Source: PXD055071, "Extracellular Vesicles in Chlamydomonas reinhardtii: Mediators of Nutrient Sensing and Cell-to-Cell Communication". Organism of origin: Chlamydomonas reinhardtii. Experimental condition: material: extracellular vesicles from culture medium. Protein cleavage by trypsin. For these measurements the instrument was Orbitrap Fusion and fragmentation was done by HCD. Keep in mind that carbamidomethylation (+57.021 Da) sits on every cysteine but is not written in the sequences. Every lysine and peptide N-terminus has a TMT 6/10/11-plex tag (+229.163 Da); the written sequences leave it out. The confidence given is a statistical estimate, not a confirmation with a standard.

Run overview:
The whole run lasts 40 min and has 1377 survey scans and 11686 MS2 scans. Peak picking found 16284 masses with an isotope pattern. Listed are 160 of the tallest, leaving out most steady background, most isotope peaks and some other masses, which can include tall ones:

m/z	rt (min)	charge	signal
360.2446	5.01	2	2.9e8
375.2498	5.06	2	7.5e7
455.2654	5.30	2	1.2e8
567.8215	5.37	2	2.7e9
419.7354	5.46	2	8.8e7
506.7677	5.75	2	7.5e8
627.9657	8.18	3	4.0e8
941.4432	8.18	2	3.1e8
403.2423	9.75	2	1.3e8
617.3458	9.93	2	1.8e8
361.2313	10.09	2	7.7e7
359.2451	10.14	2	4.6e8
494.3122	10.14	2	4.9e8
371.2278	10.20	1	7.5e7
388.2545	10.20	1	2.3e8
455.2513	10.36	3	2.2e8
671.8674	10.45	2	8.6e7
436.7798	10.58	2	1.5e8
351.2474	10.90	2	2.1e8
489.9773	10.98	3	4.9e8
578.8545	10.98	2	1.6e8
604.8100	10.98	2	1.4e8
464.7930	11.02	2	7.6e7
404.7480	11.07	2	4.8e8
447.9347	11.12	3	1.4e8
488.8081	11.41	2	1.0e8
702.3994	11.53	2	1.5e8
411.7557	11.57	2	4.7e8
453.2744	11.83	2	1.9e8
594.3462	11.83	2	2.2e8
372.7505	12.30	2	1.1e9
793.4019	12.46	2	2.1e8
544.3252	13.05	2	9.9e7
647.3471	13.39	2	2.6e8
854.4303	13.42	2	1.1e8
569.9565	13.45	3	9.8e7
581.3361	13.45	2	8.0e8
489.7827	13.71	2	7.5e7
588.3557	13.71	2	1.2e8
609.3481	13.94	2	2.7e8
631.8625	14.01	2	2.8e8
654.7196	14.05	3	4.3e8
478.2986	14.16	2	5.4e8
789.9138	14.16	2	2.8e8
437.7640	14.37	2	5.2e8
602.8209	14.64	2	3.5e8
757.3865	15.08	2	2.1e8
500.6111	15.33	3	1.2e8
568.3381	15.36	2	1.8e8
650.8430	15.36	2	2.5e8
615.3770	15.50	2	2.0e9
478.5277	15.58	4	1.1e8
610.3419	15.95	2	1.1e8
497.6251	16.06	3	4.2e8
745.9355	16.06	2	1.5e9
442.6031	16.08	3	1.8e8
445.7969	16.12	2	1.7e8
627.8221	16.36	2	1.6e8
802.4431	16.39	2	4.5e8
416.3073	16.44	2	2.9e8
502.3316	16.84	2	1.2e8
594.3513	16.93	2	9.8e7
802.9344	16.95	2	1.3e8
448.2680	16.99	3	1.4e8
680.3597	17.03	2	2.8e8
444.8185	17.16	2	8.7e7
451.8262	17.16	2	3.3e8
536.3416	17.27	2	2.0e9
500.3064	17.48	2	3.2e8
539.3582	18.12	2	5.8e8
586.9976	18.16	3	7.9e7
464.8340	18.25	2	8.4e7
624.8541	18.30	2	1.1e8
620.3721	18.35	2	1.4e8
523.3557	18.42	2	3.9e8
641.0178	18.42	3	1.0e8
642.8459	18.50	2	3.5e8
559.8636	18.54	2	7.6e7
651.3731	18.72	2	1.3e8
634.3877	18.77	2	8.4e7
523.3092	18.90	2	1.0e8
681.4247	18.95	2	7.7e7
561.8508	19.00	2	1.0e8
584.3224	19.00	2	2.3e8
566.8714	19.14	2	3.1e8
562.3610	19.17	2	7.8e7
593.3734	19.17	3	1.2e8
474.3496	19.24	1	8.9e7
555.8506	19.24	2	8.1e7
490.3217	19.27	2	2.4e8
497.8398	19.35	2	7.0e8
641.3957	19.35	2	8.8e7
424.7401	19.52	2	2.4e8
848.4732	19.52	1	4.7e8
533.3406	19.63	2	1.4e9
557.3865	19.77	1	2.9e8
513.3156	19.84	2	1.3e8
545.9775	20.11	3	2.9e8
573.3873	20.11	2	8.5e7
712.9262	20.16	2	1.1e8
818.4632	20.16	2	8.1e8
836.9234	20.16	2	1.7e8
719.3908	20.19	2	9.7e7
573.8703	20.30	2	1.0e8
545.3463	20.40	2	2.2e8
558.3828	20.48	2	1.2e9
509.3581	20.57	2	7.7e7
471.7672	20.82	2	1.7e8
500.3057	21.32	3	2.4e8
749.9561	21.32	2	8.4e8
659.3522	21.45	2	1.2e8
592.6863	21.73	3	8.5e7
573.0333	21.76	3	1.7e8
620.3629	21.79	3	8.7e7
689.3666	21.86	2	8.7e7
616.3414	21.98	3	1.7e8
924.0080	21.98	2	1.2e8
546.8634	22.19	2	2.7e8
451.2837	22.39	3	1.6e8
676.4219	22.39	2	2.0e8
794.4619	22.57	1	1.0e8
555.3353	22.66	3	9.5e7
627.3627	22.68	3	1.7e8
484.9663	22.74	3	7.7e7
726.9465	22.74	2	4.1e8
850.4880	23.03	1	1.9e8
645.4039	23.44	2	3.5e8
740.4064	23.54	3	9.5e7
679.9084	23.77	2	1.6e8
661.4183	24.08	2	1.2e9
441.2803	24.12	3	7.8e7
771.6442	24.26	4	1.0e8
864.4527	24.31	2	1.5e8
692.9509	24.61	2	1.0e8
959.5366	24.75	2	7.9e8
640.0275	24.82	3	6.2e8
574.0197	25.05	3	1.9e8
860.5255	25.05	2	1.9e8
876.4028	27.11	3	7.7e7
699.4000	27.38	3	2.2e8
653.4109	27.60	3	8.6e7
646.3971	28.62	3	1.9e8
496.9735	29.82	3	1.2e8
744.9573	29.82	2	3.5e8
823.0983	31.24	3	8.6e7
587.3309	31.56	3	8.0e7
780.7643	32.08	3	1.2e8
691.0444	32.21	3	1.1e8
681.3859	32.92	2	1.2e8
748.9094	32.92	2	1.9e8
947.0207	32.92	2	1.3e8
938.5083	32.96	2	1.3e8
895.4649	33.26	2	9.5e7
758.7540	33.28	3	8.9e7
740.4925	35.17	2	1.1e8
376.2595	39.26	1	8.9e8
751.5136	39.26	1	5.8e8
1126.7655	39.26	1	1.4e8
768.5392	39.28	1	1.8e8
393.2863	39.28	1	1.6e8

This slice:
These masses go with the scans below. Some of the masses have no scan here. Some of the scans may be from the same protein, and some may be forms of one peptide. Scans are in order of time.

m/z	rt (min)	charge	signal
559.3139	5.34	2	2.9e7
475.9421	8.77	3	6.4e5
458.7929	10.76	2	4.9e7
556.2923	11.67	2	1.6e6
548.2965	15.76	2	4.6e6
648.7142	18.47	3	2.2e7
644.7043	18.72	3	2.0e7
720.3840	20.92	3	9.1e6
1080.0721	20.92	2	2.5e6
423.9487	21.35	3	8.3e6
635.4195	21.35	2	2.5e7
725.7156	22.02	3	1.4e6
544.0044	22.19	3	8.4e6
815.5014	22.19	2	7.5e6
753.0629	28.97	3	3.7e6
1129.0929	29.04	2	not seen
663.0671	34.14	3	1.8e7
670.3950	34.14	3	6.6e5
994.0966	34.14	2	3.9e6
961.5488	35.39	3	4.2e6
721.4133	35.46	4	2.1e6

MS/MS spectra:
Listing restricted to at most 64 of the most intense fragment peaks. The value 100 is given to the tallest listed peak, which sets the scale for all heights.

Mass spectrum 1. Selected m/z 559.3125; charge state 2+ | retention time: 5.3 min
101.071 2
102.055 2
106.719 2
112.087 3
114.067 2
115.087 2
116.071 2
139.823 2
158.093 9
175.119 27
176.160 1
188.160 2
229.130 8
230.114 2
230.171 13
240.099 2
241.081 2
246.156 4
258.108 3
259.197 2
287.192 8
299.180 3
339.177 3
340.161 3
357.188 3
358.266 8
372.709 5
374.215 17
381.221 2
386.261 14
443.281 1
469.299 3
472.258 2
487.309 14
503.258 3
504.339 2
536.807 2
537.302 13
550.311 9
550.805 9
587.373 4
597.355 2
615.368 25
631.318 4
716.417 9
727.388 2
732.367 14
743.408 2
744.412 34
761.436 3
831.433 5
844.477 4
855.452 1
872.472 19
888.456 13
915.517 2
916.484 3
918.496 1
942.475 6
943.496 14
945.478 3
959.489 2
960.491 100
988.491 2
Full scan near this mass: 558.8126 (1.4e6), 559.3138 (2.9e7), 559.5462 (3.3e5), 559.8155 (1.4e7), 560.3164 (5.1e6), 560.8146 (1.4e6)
Labelled peaks: 175.119 -> y1, 246.156 -> y2, 374.215 -> y3, 503.258 -> y4, 631.318 -> y5, 732.367 -> y6, 831.433 -> y7, 287.192 -> b1, 386.261 -> b2, 487.309 -> b3, 615.368 -> b4, 744.412 -> b5, 872.472 -> b6, 158.093 -> y1-17, 229.130 -> y2-17, 357.188 -> y3-17, 469.299 -> b3-18, 597.355 -> b4-18, 727.388 -> b5-17, 259.197 -> a1, 358.266 -> a2, 587.373 -> a4, 716.417 -> a5, 844.477 -> a6, 550.311 -> p-18^2, 230.114 -> int. TQ, 240.099 -> int. QE-18, 258.108 -> int. QE, 101.071 -> imm Q, 102.055 -> imm E, 112.087 -> imm R-17, 230.171 -> cleaved tag
Proposed peptides: {"GVTQEQAR": "confident"}

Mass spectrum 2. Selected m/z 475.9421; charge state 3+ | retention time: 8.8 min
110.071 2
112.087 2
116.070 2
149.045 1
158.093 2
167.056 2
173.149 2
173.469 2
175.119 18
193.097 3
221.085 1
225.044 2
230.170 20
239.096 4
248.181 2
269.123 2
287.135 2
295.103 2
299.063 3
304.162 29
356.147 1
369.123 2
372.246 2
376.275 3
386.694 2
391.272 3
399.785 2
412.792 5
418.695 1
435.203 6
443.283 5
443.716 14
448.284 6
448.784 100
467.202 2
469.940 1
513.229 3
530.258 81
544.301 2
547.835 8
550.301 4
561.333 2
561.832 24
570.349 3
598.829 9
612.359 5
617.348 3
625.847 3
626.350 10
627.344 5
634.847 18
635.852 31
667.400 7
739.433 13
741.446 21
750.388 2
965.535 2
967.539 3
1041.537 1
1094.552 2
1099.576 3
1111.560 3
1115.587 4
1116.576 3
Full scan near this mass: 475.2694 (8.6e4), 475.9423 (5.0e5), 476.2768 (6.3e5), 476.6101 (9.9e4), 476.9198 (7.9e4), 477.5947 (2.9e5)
Labelled peaks: 175.119 -> y1, 304.162 -> y2, 530.258 -> y4, 550.301 -> y7^2, 391.272 -> b3^2, 448.784 -> b4^2, 561.832 -> b6^2, 626.350 -> b7^2, 158.093 -> y1-17, 287.135 -> y2-17, 513.229 -> y4-17, 617.348 -> b7-18^2, 469.940 -> p-18^3, 356.147 -> int. PEE, 570.349 -> int. PKD, 667.400 -> int. PKDP, 112.087 -> imm R-17, 230.170 -> cleaved tag
Proposed peptides: {"PPKDPEER": "confident"}

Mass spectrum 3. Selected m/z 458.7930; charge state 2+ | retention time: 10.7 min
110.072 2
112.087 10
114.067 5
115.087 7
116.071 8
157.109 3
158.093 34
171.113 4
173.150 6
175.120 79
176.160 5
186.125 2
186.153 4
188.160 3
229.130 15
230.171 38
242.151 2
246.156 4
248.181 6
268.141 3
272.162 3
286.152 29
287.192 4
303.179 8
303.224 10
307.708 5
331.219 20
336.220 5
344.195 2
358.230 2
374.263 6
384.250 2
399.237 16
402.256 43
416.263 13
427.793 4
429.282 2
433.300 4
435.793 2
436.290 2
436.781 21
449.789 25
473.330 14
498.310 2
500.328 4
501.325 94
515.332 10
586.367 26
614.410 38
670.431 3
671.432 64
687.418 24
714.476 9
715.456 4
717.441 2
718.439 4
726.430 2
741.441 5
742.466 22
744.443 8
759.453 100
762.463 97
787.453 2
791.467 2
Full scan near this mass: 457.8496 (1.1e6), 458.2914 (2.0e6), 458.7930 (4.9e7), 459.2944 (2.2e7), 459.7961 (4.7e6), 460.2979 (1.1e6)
Labelled peaks: 175.120 -> y1, 246.156 -> y2, 303.179 -> y3, 416.263 -> y4, 515.332 -> y5, 586.367 -> y6, 331.219 -> b1, 402.256 -> b2, 501.325 -> b3, 614.410 -> b4, 671.432 -> b5, 742.466 -> b6, 157.109 -> y1-18, 158.093 -> y1-17, 229.130 -> y2-17, 286.152 -> y3-17, 399.237 -> y4-17, 498.310 -> y5-17, 384.250 -> b2-18, 303.224 -> a1, 374.263 -> a2, 473.330 -> a3, 714.476 -> a6, 449.789 -> p-18^2, 171.113 -> int. AV, 242.151 -> int. LGA, 112.087 -> imm R-17, 230.171 -> cleaved tag
Proposed peptides: {"TAVLGAR": "fairly confident"}

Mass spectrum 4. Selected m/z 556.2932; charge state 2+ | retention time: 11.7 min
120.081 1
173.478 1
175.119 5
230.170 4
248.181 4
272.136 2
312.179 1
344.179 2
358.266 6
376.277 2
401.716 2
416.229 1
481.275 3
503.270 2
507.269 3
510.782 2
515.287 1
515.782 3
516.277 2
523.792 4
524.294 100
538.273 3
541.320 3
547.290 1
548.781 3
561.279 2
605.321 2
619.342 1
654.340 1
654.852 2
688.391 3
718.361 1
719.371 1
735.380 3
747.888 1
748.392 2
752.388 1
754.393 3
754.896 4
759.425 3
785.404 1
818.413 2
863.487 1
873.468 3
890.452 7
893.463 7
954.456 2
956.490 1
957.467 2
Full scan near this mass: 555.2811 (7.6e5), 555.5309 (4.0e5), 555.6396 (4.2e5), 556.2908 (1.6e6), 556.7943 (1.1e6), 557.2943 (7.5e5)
Labelled peaks: 175.119 -> y1, 507.269 -> y4, 735.380 -> y6, 605.321 -> b3, 752.388 -> b4, 272.136 -> y2-17, 718.361 -> y6-17, 541.320 -> b3-64, 688.391 -> b4-64, 759.425 -> b5-64, 873.468 -> b6-64, 524.294 -> p-64^2, 547.290 -> p-18^2, 120.081 -> imm F, 230.170 -> cleaved tag
Proposed peptides: {"M[Oxidation]VEFANR": "fairly confident"}

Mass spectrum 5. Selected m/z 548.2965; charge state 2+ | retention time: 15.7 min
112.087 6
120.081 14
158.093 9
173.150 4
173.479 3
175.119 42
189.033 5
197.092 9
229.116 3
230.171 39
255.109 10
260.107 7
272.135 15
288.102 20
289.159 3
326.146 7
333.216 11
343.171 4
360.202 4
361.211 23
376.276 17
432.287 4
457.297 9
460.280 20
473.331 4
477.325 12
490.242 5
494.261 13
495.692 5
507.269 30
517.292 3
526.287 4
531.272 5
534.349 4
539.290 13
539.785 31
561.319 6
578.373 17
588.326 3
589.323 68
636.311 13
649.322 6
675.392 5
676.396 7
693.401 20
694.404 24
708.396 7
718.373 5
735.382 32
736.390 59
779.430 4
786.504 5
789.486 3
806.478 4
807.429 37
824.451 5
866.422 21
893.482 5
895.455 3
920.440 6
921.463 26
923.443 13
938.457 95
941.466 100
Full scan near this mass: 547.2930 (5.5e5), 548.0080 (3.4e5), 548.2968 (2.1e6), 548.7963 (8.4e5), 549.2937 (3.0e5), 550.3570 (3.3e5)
Against scan 4, the neutral mass is about 15.99 Da lighter. Recurring here: that scan's y1, y4 and y6. Shifted by that mass: that scan's b3 to 589.323, b4 to 736.390.
Labelled peaks: 175.119 -> y1, 289.159 -> y2, 360.202 -> y3, 507.269 -> y4, 636.311 -> y5, 735.382 -> y6, 361.211 -> b1, 460.280 -> b2, 589.323 -> b3, 736.390 -> b4, 807.429 -> b5, 921.463 -> b6, 158.093 -> y1-17, 272.135 -> y2-17, 343.171 -> y3-17, 490.242 -> y4-17, 333.216 -> a1, 432.287 -> a2, 708.396 -> a4, 779.430 -> a5, 893.482 -> a6, 539.290 -> p-18^2, 539.785 -> p-17^2, 112.087 -> imm R-17, 120.081 -> imm F, 230.171 -> cleaved tag
Proposed peptides: {"MVEFANR": "confident"}

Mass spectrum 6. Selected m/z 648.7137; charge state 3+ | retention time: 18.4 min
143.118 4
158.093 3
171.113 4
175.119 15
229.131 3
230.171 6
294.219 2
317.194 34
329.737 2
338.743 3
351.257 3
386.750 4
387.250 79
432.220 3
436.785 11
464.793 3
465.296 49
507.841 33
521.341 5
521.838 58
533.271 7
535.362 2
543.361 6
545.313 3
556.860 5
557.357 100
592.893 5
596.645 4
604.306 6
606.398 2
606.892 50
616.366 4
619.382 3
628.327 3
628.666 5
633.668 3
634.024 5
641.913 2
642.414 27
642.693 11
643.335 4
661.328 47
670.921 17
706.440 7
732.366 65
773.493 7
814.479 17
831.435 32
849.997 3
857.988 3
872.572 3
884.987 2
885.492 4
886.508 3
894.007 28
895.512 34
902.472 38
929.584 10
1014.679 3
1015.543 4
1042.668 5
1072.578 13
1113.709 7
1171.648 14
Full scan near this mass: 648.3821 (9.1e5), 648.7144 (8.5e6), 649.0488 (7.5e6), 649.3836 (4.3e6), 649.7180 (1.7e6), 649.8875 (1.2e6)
Labelled peaks: 175.119 -> y1, 317.194 -> y3, 432.220 -> y4, 533.271 -> y5, 604.306 -> y6, 661.328 -> y7, 732.366 -> y8, 831.435 -> y9, 902.472 -> y10, 1072.578 -> y12, 1171.648 -> y13, 294.219 -> b1^2, 329.737 -> b2^2, 773.493 -> b3, 387.250 -> b3^2, 436.785 -> b4^2, 929.584 -> b5, 465.296 -> b5^2, 1042.668 -> b6, 521.838 -> b6^2, 1113.709 -> b7, 557.357 -> b7^2, 606.892 -> b8^2, 642.414 -> b9^2, 670.921 -> b10^2, 706.440 -> b11^2, 814.479 -> b13^2, 849.997 -> b14^2, 158.093 -> y1-17, 229.131 -> y2-17, 1014.679 -> a6, 143.118 -> int. GI-28, 171.113 -> int. GI, 230.171 -> cleaved tag
Proposed peptides: {"KADVGIAVAGATDAAR": "confident"}

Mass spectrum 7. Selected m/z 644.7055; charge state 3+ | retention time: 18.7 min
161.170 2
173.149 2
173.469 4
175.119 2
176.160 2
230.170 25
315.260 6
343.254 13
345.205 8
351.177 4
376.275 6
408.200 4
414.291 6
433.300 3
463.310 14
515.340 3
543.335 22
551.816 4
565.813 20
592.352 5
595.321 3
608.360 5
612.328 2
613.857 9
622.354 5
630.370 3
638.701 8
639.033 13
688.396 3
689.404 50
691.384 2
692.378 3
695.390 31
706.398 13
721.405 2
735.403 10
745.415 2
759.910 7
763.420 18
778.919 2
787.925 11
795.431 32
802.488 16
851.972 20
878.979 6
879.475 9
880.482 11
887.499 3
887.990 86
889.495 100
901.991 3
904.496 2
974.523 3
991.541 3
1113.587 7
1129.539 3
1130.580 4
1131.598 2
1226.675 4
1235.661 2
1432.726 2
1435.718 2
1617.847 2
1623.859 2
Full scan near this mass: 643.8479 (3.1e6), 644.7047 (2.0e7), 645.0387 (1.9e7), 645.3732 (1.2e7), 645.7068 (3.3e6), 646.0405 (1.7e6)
Labelled peaks: 376.275 -> y1, 463.310 -> y2, 592.352 -> y3, 689.404 -> y4, 345.205 -> y4^2, 802.488 -> y5, 613.857 -> y9^2, 695.390 -> y10^2, 759.910 -> y11^2, 795.431 -> y12^2, 343.254 -> b1, 414.291 -> b2, 543.335 -> b3, 706.398 -> b4, 763.420 -> b5, 974.523 -> b7, 565.813 -> b8^2, 622.354 -> b9^2, 735.403 -> b11^2, 778.919 -> b12^2, 745.415 -> b5-18, 1113.587 -> b8-17, 1226.675 -> b9-17, 315.260 -> a1, 515.340 -> a3, 638.701 -> p-18^3, 639.033 -> p-17^3, 230.170 -> cleaved tag
Proposed peptides: {"LAEYGPNRLPESK": "confident"}

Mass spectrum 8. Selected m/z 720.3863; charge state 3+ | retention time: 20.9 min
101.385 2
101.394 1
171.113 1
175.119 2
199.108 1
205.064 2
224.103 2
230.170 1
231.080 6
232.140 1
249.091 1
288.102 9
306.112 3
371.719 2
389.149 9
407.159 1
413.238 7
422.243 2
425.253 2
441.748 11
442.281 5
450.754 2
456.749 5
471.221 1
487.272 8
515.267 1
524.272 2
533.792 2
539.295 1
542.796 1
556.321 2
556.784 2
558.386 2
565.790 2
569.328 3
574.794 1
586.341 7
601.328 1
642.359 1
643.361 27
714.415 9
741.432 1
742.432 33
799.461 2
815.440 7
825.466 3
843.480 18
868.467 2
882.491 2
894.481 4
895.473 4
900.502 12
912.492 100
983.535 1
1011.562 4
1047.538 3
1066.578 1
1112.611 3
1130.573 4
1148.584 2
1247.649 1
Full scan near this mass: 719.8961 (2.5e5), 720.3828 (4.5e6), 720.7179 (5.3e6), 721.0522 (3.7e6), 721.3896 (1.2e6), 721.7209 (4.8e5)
Labelled peaks: 175.119 -> y1, 232.140 -> y2, 442.281 -> y4, 556.321 -> y5, 815.440 -> y8, 912.492 -> y9, 456.749 -> y9^2, 1011.562 -> y10, 1112.611 -> y11, 487.272 -> b3, 586.341 -> b4, 643.361 -> b5, 742.432 -> b6, 843.480 -> b7, 900.502 -> b8, 1047.538 -> b9, 1148.584 -> b10, 1247.649 -> b11, 425.253 -> y4-17, 539.295 -> y5-17, 894.481 -> y9-18, 895.473 -> y9-17, 825.466 -> b7-18, 882.491 -> b8-18, 983.535 -> b9-64, 1130.573 -> b10-18, 171.113 -> int. LG, 199.108 -> int. PT, 205.064 -> int. GM[Oxidation], 231.080 -> int. M[Oxidation]T-18, 249.091 -> int. M[Oxidation]T, 288.102 -> int. TGM[Oxidation]-18, 306.112 -> int. TGM[Oxidation], 407.159 -> int. TGM[Oxidation]T, 471.221 -> int. PTASN, 230.170 -> cleaved tag
Proposed peptides: {"AADVGVTGM[Oxidation]TVPTASNPLGR": "confident"}

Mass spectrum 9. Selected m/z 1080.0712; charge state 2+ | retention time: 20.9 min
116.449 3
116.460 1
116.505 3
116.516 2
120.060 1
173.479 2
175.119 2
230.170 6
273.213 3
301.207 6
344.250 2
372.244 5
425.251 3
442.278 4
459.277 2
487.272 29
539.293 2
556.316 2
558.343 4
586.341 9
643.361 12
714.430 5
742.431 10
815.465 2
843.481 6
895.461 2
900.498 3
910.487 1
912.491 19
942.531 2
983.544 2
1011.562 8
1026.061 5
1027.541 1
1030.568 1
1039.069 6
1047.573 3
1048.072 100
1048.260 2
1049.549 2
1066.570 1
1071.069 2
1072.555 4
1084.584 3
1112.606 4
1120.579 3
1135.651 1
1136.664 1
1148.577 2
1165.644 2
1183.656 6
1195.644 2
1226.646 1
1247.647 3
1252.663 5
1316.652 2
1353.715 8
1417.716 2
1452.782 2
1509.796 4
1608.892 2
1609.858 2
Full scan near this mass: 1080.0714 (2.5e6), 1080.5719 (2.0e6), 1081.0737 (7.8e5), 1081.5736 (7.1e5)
The same neutral mass as scan 8, at another charge and at about the same time. Recurring here: that scan's b10, b11, y1, y4, y5, y9, y10 and y11.
Labelled peaks: 175.119 -> y1, 442.278 -> y4, 556.316 -> y5, 912.491 -> y9, 1011.562 -> y10, 1112.606 -> y11, 1316.652 -> y13, 1417.716 -> y14, 301.207 -> b1, 372.244 -> b2, 487.272 -> b3, 586.341 -> b4, 643.361 -> b5, 742.431 -> b6, 843.481 -> b7, 900.498 -> b8, 1148.577 -> b10, 1247.647 -> b11, 425.251 -> y4-17, 539.293 -> y5-17, 895.461 -> y9-17, 1195.644 -> y12-64, 1252.663 -> y13-64, 1353.715 -> y14-64, 1452.782 -> y15-64, 1509.796 -> y16-64, 1084.584 -> b10-64, 1183.656 -> b11-64, 273.213 -> a1, 344.250 -> a2, 459.277 -> a3, 558.343 -> a4, 714.430 -> a6, 1048.072 -> p-64^2, 1071.069 -> p-18^2, 230.170 -> cleaved tag
Proposed peptides: {"AADVGVTGM[Oxidation]TVPTASNPLGR": "confident"}

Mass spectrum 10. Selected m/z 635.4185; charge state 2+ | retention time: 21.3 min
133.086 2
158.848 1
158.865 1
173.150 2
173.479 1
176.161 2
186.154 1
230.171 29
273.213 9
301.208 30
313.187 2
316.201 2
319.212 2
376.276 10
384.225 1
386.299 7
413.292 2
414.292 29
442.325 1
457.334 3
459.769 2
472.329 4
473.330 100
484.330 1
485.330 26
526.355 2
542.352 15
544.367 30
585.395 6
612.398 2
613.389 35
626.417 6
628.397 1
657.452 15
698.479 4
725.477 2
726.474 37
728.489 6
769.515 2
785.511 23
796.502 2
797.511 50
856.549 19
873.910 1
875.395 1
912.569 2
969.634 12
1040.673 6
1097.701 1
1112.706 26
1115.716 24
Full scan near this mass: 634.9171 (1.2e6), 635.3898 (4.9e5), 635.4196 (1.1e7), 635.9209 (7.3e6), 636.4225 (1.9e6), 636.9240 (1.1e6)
Labelled peaks: 376.276 -> y1, 473.330 -> y2, 544.367 -> y3, 657.452 -> y4, 728.489 -> y5, 785.511 -> y6, 856.549 -> y7, 969.634 -> y8, 301.208 -> b1, 414.292 -> b2, 485.330 -> b3, 542.352 -> b4, 613.389 -> b5, 726.474 -> b6, 797.511 -> b7, 526.355 -> y3-18, 273.213 -> a1, 386.299 -> a2, 457.334 -> a3, 585.395 -> a5, 698.479 -> a6, 769.515 -> a7, 626.417 -> p-18^2, 313.187 -> int. LAGA, 230.171 -> cleaved tag
Proposed peptides: {"ALAGALAPK": "confident"}

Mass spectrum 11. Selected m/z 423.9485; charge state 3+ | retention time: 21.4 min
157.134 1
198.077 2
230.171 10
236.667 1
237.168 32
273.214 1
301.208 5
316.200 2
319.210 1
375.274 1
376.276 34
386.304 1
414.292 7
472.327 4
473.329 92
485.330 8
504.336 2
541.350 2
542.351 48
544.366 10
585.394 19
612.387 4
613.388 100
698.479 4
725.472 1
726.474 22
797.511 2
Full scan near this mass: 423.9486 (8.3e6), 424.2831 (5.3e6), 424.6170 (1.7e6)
Same neutral mass as scan 10, at another charge and at about the same time. Shared peaks include that scan's b3, b4, b5, b6, b7, y1, y2 and y3.
Labelled peaks: 376.276 -> y1, 473.329 -> y2, 237.168 -> y2^2, 544.366 -> y3, 301.208 -> b1, 414.292 -> b2, 485.330 -> b3, 542.351 -> b4, 613.388 -> b5, 726.474 -> b6, 797.511 -> b7, 273.214 -> a1, 585.394 -> a5, 698.479 -> a6, 230.171 -> cleaved tag
Proposed peptides: {"ALAGALAPK": "confident"}

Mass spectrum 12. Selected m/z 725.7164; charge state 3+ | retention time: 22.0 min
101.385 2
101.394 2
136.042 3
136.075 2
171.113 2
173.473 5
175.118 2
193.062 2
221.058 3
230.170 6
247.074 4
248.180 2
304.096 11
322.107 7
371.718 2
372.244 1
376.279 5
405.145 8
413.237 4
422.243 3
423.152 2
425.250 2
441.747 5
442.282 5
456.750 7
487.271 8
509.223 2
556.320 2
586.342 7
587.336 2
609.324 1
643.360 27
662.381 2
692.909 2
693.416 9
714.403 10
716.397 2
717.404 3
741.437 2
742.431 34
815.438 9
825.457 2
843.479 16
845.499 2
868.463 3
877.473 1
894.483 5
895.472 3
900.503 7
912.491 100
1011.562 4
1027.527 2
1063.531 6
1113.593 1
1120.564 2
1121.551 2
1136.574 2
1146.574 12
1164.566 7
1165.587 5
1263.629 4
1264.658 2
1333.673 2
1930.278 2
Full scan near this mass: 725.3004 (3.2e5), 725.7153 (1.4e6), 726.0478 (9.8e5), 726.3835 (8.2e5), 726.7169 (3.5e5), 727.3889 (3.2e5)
Relative to scan 8, the neutral mass is about 15.99 Da heavier. Shared peaks include that scan's b8, y1, y4, y5, y8, y9, y9^2 and y10. Moved by the same mass: that scan's b9 to 1063.531, b10 to 1164.566, b11 to 1263.629.
Labelled peaks: 175.118 -> y1, 442.282 -> y4, 556.320 -> y5, 815.438 -> y8, 912.491 -> y9, 456.750 -> y9^2, 1011.562 -> y10, 372.244 -> b2, 487.271 -> b3, 586.342 -> b4, 643.360 -> b5, 742.431 -> b6, 843.479 -> b7, 900.503 -> b8, 1063.531 -> b9, 1164.566 -> b10, 1263.629 -> b11, 425.250 -> y4-17, 894.483 -> y9-18, 895.472 -> y9-17, 825.457 -> b7-18, 1146.574 -> b10-18, 171.113 -> int. LG, 193.062 -> int. GM[Dioxidation]-28, 221.058 -> int. GM[Dioxidation], 304.096 -> int. TGM[Dioxidation]-18, 322.107 -> int. TGM[Dioxidation], 423.152 -> int. TGM[Dioxidation]T, 230.170 -> cleaved tag
Proposed peptides: {"AADVGVTGM[Dioxidation]TVPTASNPLGR": "fairly confident"}

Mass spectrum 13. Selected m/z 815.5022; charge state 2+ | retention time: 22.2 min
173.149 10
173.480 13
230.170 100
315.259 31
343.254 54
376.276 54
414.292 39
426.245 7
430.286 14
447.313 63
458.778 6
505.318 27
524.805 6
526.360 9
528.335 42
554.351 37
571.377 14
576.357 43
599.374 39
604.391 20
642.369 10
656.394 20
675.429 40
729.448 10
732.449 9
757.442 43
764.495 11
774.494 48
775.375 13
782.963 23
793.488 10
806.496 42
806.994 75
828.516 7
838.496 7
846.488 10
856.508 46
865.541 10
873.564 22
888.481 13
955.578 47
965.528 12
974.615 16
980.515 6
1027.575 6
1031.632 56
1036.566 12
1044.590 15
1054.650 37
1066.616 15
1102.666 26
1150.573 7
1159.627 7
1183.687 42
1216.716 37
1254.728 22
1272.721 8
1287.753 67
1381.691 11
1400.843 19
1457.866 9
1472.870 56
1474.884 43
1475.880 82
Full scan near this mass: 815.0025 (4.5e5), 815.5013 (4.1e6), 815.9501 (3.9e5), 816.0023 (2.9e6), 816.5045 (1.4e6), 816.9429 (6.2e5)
Labelled peaks: 376.276 -> y1, 447.313 -> y2, 576.357 -> y3, 675.429 -> y4, 774.494 -> y5, 873.564 -> y6, 974.615 -> y7, 1031.632 -> y8, 1102.666 -> y9, 1216.716 -> y10, 1287.753 -> y11, 343.254 -> b1, 414.292 -> b2, 528.335 -> b3, 599.374 -> b4, 656.394 -> b5, 757.442 -> b6, 856.508 -> b7, 955.578 -> b8, 1054.650 -> b9, 1183.687 -> b10, 1254.728 -> b11, 430.286 -> y2-17, 838.496 -> b7-18, 315.259 -> a1, 571.377 -> a4, 729.448 -> a6, 828.516 -> a7, 806.496 -> p-18^2, 806.994 -> p-17^2, 230.170 -> cleaved tag
Proposed peptides: {"IANAGTVVVEAK": "confident"}

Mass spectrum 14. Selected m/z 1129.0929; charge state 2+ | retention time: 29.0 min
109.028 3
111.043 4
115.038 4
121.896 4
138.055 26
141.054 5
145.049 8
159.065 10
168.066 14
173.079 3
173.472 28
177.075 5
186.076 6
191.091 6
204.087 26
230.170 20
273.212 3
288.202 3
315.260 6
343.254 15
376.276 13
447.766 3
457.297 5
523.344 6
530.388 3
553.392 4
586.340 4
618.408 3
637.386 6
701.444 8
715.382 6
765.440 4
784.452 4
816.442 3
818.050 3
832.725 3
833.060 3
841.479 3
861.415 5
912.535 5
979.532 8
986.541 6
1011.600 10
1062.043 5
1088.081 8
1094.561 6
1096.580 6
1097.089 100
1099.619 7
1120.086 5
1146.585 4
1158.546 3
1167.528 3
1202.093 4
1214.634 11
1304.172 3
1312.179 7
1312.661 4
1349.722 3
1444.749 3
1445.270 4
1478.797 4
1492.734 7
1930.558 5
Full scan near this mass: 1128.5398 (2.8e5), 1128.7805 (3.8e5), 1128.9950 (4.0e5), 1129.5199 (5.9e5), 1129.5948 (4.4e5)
Labelled peaks: 376.276 -> y1, 618.408 -> y3, 765.440 -> y4, 1158.546 -> y7, 343.254 -> b1, 457.297 -> b2, 586.340 -> b3, 715.382 -> b4, 816.442 -> b5, 986.541 -> b7, 1099.619 -> b8, 1214.634 -> b9, 1492.734 -> b11, 701.444 -> y4-64, 979.532 -> y6-64, 1094.561 -> y7-64, 1478.797 -> y11-64, 315.260 -> a1, 1097.089 -> p-64^2, 1120.086 -> p-18^2, 230.170 -> cleaved tag
Proposed peptides: {"LNEETGLIDYDM[Oxidation]LEK": "confident"}

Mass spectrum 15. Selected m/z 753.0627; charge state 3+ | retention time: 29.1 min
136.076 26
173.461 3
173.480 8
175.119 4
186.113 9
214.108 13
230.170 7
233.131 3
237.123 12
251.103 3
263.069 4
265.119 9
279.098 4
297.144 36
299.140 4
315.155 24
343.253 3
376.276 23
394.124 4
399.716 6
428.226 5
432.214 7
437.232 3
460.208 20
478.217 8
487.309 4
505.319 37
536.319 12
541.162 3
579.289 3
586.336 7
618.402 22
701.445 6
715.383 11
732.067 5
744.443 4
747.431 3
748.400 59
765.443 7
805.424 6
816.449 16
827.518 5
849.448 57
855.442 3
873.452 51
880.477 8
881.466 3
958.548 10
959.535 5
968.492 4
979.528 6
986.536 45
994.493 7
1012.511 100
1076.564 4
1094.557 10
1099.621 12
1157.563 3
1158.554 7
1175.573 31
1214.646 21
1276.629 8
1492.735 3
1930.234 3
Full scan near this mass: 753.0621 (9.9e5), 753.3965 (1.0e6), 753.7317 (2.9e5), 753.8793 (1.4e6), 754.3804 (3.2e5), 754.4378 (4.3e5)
Same neutral mass as scan 14, in a different charge state and at about the same time. Shared peaks include that scan's b7, b8, b9, b11, y1, y3, y4 and y7.
Labelled peaks: 376.276 -> y1, 505.319 -> y2, 618.402 -> y3, 765.443 -> y4, 1158.554 -> y7, 343.253 -> b1, 586.336 -> b3, 715.383 -> b4, 873.452 -> b6, 986.536 -> b7, 1099.621 -> b8, 1214.646 -> b9, 1492.735 -> b11, 487.309 -> y2-18, 701.445 -> y4-64, 747.431 -> y4-18, 979.528 -> y6-64, 1094.557 -> y7-64, 855.442 -> b6-18, 958.548 -> a7, 251.103 -> int. DY-28, 263.069 -> int. DM[Oxidation], 279.098 -> int. DY, 394.124 -> int. DYD, 541.162 -> int. DYDM[Oxidation], 136.076 -> imm Y, 230.170 -> cleaved tag
Proposed peptides: {"LNEETGLIDYDM[Oxidation]LEK": "confident"}

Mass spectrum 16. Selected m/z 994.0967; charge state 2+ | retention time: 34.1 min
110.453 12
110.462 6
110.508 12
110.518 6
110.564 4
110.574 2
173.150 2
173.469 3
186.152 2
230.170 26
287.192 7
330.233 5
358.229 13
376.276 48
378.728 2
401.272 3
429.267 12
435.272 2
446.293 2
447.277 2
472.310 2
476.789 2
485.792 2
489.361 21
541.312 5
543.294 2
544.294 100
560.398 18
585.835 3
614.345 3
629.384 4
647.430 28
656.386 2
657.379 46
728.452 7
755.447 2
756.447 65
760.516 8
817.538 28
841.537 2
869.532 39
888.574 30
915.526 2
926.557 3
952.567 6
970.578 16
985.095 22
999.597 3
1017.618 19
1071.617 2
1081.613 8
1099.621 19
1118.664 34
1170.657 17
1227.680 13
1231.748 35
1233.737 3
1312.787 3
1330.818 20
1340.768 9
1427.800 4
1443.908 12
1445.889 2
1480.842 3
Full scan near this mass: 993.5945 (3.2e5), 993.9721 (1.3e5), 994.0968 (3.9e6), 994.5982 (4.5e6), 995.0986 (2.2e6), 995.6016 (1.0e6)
Labelled peaks: 376.276 -> y1, 489.361 -> y2, 560.398 -> y3, 647.430 -> y4, 760.516 -> y5, 817.538 -> y6, 888.574 -> y7, 1017.618 -> y8, 1118.664 -> y9, 1231.748 -> y10, 1330.818 -> y11, 1443.908 -> y12, 287.192 -> b1, 358.229 -> b2, 429.267 -> b3, 544.294 -> b4, 657.379 -> b5, 756.447 -> b6, 869.532 -> b7, 970.578 -> b8, 1099.621 -> b9, 1170.657 -> b10, 1227.680 -> b11, 1340.768 -> b12, 1427.800 -> b13, 999.597 -> y8-18, 952.567 -> b8-18, 1081.613 -> b9-18, 330.233 -> a2, 401.272 -> a3, 629.384 -> a5, 728.452 -> a6, 841.537 -> a7, 985.095 -> p-18^2, 230.170 -> cleaved tag
Proposed peptides: {"GAADIVLTEAGLSAIK": "confident"}

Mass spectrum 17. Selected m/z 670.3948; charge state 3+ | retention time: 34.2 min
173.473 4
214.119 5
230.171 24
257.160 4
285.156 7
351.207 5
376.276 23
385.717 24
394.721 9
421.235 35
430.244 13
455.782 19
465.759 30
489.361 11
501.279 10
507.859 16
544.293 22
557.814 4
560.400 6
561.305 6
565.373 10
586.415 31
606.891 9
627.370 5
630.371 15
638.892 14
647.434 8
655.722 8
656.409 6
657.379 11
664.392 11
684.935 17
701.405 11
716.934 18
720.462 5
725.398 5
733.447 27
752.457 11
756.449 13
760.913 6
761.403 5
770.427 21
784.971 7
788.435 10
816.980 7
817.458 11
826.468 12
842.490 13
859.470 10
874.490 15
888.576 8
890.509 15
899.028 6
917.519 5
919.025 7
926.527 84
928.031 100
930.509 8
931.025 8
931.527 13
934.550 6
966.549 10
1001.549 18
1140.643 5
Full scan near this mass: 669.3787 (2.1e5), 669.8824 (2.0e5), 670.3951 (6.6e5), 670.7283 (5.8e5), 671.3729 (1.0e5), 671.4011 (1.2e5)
Relative to scan 16, this peptide measures about 21.98 Da heavier. Recurring here: that scan's b4, b5, b6, y1, y2, y3, y4 and y7. Shifted by that mass: that scan's y9 to 1140.643.
Labelled peaks: 376.276 -> y1, 489.361 -> y2, 560.400 -> y3, 647.434 -> y4, 888.576 -> y7, 1140.643 -> y9, 627.370 -> y10^2, 733.447 -> y12^2, 544.293 -> b4, 657.379 -> b5, 756.449 -> b6, 664.392 -> p-18^3, 230.171 -> cleaved tag
Proposed peptides: {"GAADIVLTEAGLSAIK and a sodium ion in place of a proton (+21.982 Da), position not fixed by the fragments": "fairly confident"}

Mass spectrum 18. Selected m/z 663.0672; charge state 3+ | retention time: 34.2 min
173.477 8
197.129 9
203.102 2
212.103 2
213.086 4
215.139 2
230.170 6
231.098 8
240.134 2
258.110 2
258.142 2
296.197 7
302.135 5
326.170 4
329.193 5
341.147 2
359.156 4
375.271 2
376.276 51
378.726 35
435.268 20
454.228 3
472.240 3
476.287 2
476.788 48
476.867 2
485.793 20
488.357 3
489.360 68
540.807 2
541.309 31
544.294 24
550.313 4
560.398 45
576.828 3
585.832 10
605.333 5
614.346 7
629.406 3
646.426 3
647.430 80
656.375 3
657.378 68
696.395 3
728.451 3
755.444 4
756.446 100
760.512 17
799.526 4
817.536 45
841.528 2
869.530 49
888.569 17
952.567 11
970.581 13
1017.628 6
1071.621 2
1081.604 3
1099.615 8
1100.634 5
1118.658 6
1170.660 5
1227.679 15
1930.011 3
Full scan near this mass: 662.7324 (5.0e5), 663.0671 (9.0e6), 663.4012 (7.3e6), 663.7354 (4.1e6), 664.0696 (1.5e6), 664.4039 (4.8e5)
Same neutral mass as scan 16, in a different charge state and at about the same time. The peaks in common include that scan's y1, y2, y3, y4, y5, y6, y7 and y9.
Labelled peaks: 376.276 -> y1, 489.360 -> y2, 560.398 -> y3, 647.430 -> y4, 760.512 -> y5, 817.536 -> y6, 888.569 -> y7, 1118.658 -> y9, 544.294 -> b4, 657.378 -> b5, 756.446 -> b6, 869.530 -> b7, 970.581 -> b8, 1099.615 -> b9, 1170.660 -> b10, 1227.679 -> b11, 799.526 -> y6-18, 952.567 -> b8-18, 1081.604 -> b9-18, 728.451 -> a6, 1071.621 -> a9, 197.129 -> int. LT-18, 203.102 -> int. TE-28, 213.086 -> int. TE-18, 215.139 -> int. LT, 231.098 -> int. TE, 258.110 -> int. AAD, 302.135 -> int. TEA, 359.156 -> int. TEAG, 230.170 -> cleaved tag
Proposed peptides: {"GAADIVLTEAGLSAIK": "confident"}

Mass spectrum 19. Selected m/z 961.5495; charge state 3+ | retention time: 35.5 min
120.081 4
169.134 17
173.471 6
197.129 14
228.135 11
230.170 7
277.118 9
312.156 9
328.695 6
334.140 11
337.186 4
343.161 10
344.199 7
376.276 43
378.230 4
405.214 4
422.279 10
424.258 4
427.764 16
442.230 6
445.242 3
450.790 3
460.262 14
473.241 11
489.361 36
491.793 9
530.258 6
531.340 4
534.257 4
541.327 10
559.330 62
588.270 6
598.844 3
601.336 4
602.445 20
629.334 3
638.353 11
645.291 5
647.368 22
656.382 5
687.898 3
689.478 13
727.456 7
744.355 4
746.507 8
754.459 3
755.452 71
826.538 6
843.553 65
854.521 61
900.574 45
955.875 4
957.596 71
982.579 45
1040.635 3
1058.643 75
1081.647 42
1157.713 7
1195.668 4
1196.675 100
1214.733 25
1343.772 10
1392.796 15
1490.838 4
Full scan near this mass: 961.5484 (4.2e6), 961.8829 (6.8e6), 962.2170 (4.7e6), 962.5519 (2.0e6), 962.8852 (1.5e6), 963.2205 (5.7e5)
Labelled peaks: 376.276 -> y1, 489.361 -> y2, 602.445 -> y3, 689.478 -> y4, 843.553 -> y6, 422.279 -> y6^2, 900.574 -> y7, 450.790 -> y7^2, 957.596 -> y8, 1058.643 -> y9, 1157.713 -> y10, 1214.733 -> y11, 1343.772 -> y12, 1490.838 -> y13, 460.262 -> b2, 559.330 -> b3, 656.382 -> b4, 755.452 -> b5, 854.521 -> b6, 982.579 -> b7, 1081.647 -> b8, 1196.675 -> b9, 1392.796 -> b11, 1040.635 -> y9-18, 531.340 -> a3, 727.456 -> a5, 955.875 -> p-17^3, 169.134 -> int. VP-28, 197.129 -> int. VP, 228.135 -> int. VQ, 277.118 -> int. FE, 312.156 -> int. VDP, 334.140 -> int. FEG, 343.161 -> int. QVD, 344.199 -> int. PVF, 424.258 -> int. PVVQ, 442.230 -> int. VQVD, 473.241 -> int. PVFE, 629.334 -> int. PVFEGV, 638.353 -> int. PVVQVD, 120.081 -> imm F, 230.170 -> cleaved tag
Proposed peptides: {"TEVPVVQVDPVFEGVTGGPGSLIK": "confident"}

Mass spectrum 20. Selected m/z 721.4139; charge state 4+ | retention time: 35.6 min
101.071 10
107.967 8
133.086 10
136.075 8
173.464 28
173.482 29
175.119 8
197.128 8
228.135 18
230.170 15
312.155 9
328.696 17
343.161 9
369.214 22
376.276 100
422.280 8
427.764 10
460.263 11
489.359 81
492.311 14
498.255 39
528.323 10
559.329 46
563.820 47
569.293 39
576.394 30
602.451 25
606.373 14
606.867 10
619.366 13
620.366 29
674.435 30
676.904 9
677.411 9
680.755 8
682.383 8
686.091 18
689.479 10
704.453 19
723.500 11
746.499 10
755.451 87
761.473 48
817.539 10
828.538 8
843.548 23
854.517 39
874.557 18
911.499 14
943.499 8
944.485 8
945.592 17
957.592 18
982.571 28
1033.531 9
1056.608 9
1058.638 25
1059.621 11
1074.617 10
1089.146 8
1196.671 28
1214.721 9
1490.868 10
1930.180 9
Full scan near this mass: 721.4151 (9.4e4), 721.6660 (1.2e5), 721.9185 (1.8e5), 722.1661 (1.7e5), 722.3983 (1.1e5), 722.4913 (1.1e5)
The same neutral mass as scan 19, in a different charge state and at about the same time. Shared peaks include scan 19's y2, y3, y4, y6, y6^2, y8, y9 and y11.
Labelled peaks: 376.276 -> y1, 489.359 -> y2, 602.451 -> y3, 689.479 -> y4, 746.499 -> y5, 843.548 -> y6, 422.280 -> y6^2, 957.592 -> y8, 1058.638 -> y9, 1214.721 -> y11, 460.263 -> b2, 559.329 -> b3, 755.451 -> b5, 854.517 -> b6, 982.571 -> b7, 1196.671 -> b9, 197.128 -> int. VP, 228.135 -> int. VQ, 312.155 -> int. VDP, 343.161 -> int. QVD, 101.071 -> imm Q, 230.170 -> cleaved tag
Proposed peptides: {"TEVPVVQVDPVFEGVTGGPGSLIK": "confident"}

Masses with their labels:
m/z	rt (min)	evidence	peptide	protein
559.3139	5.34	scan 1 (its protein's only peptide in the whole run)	GVTQEQAR	Reticulon-like protein (A0A2K3DRI8) (rests on one peptide)
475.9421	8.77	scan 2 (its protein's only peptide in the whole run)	PPKDPEER	Uncharacterized protein (A0A2K3E810) (rests on one peptide)
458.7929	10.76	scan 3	TAVLGAR	PMA2
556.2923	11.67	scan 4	M[Oxidation]VEFANR	PMA2
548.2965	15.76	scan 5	MVEFANR	PMA2
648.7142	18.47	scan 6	KADVGIAVAGATDAAR	PMA2
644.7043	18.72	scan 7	LAEYGPNRLPESK	PMA2
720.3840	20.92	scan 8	AADVGVTGM[Oxidation]TVPTASNPLGR	PMA2
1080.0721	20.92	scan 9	AADVGVTGM[Oxidation]TVPTASNPLGR	PMA2
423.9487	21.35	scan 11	ALAGALAPK	PMA2
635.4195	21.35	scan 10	ALAGALAPK	PMA2
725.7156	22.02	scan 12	AADVGVTGM[Dioxidation]TVPTASNPLGR	PMA2
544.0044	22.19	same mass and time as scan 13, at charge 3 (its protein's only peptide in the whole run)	IANAGTVVVEAK	MDH2 (rests on one peptide)
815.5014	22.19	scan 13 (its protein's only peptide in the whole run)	IANAGTVVVEAK	MDH2 (rests on one peptide)
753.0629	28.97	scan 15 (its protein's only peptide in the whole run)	LNEETGLIDYDM[Oxidation]LEK	shmt (rests on one peptide)
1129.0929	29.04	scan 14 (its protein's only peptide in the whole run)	LNEETGLIDYDM[Oxidation]LEK	shmt (rests on one peptide)
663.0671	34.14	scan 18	GAADIVLTEAGLSAIK	PMA2
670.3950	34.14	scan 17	GAADIVLTEAGLSAIK, carrying a sodium ion in place of a proton (+21.982 Da) at an undetermined site	PMA2
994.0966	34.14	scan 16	GAADIVLTEAGLSAIK	PMA2
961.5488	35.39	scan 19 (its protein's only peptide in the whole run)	TEVPVVQVDPVFEGVTGGPGSLIK	Uncharacterized protein (A8J6A7) (rests on one peptide)
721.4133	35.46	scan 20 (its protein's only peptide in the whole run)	TEVPVVQVDPVFEGVTGGPGSLIK	Uncharacterized protein (A8J6A7) (rests on one peptide)

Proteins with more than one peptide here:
- Scans 3, 4, 5, 6, 7, 8, 9, 10, 11, 12, 16, 17 and 18: 7 peptides of Plasma membrane ATPase (PMA2, Q93Z22). These scans cover residues 49-61, 123-131, 466-472, 617-655 and 990-1009 of its 1081 residues.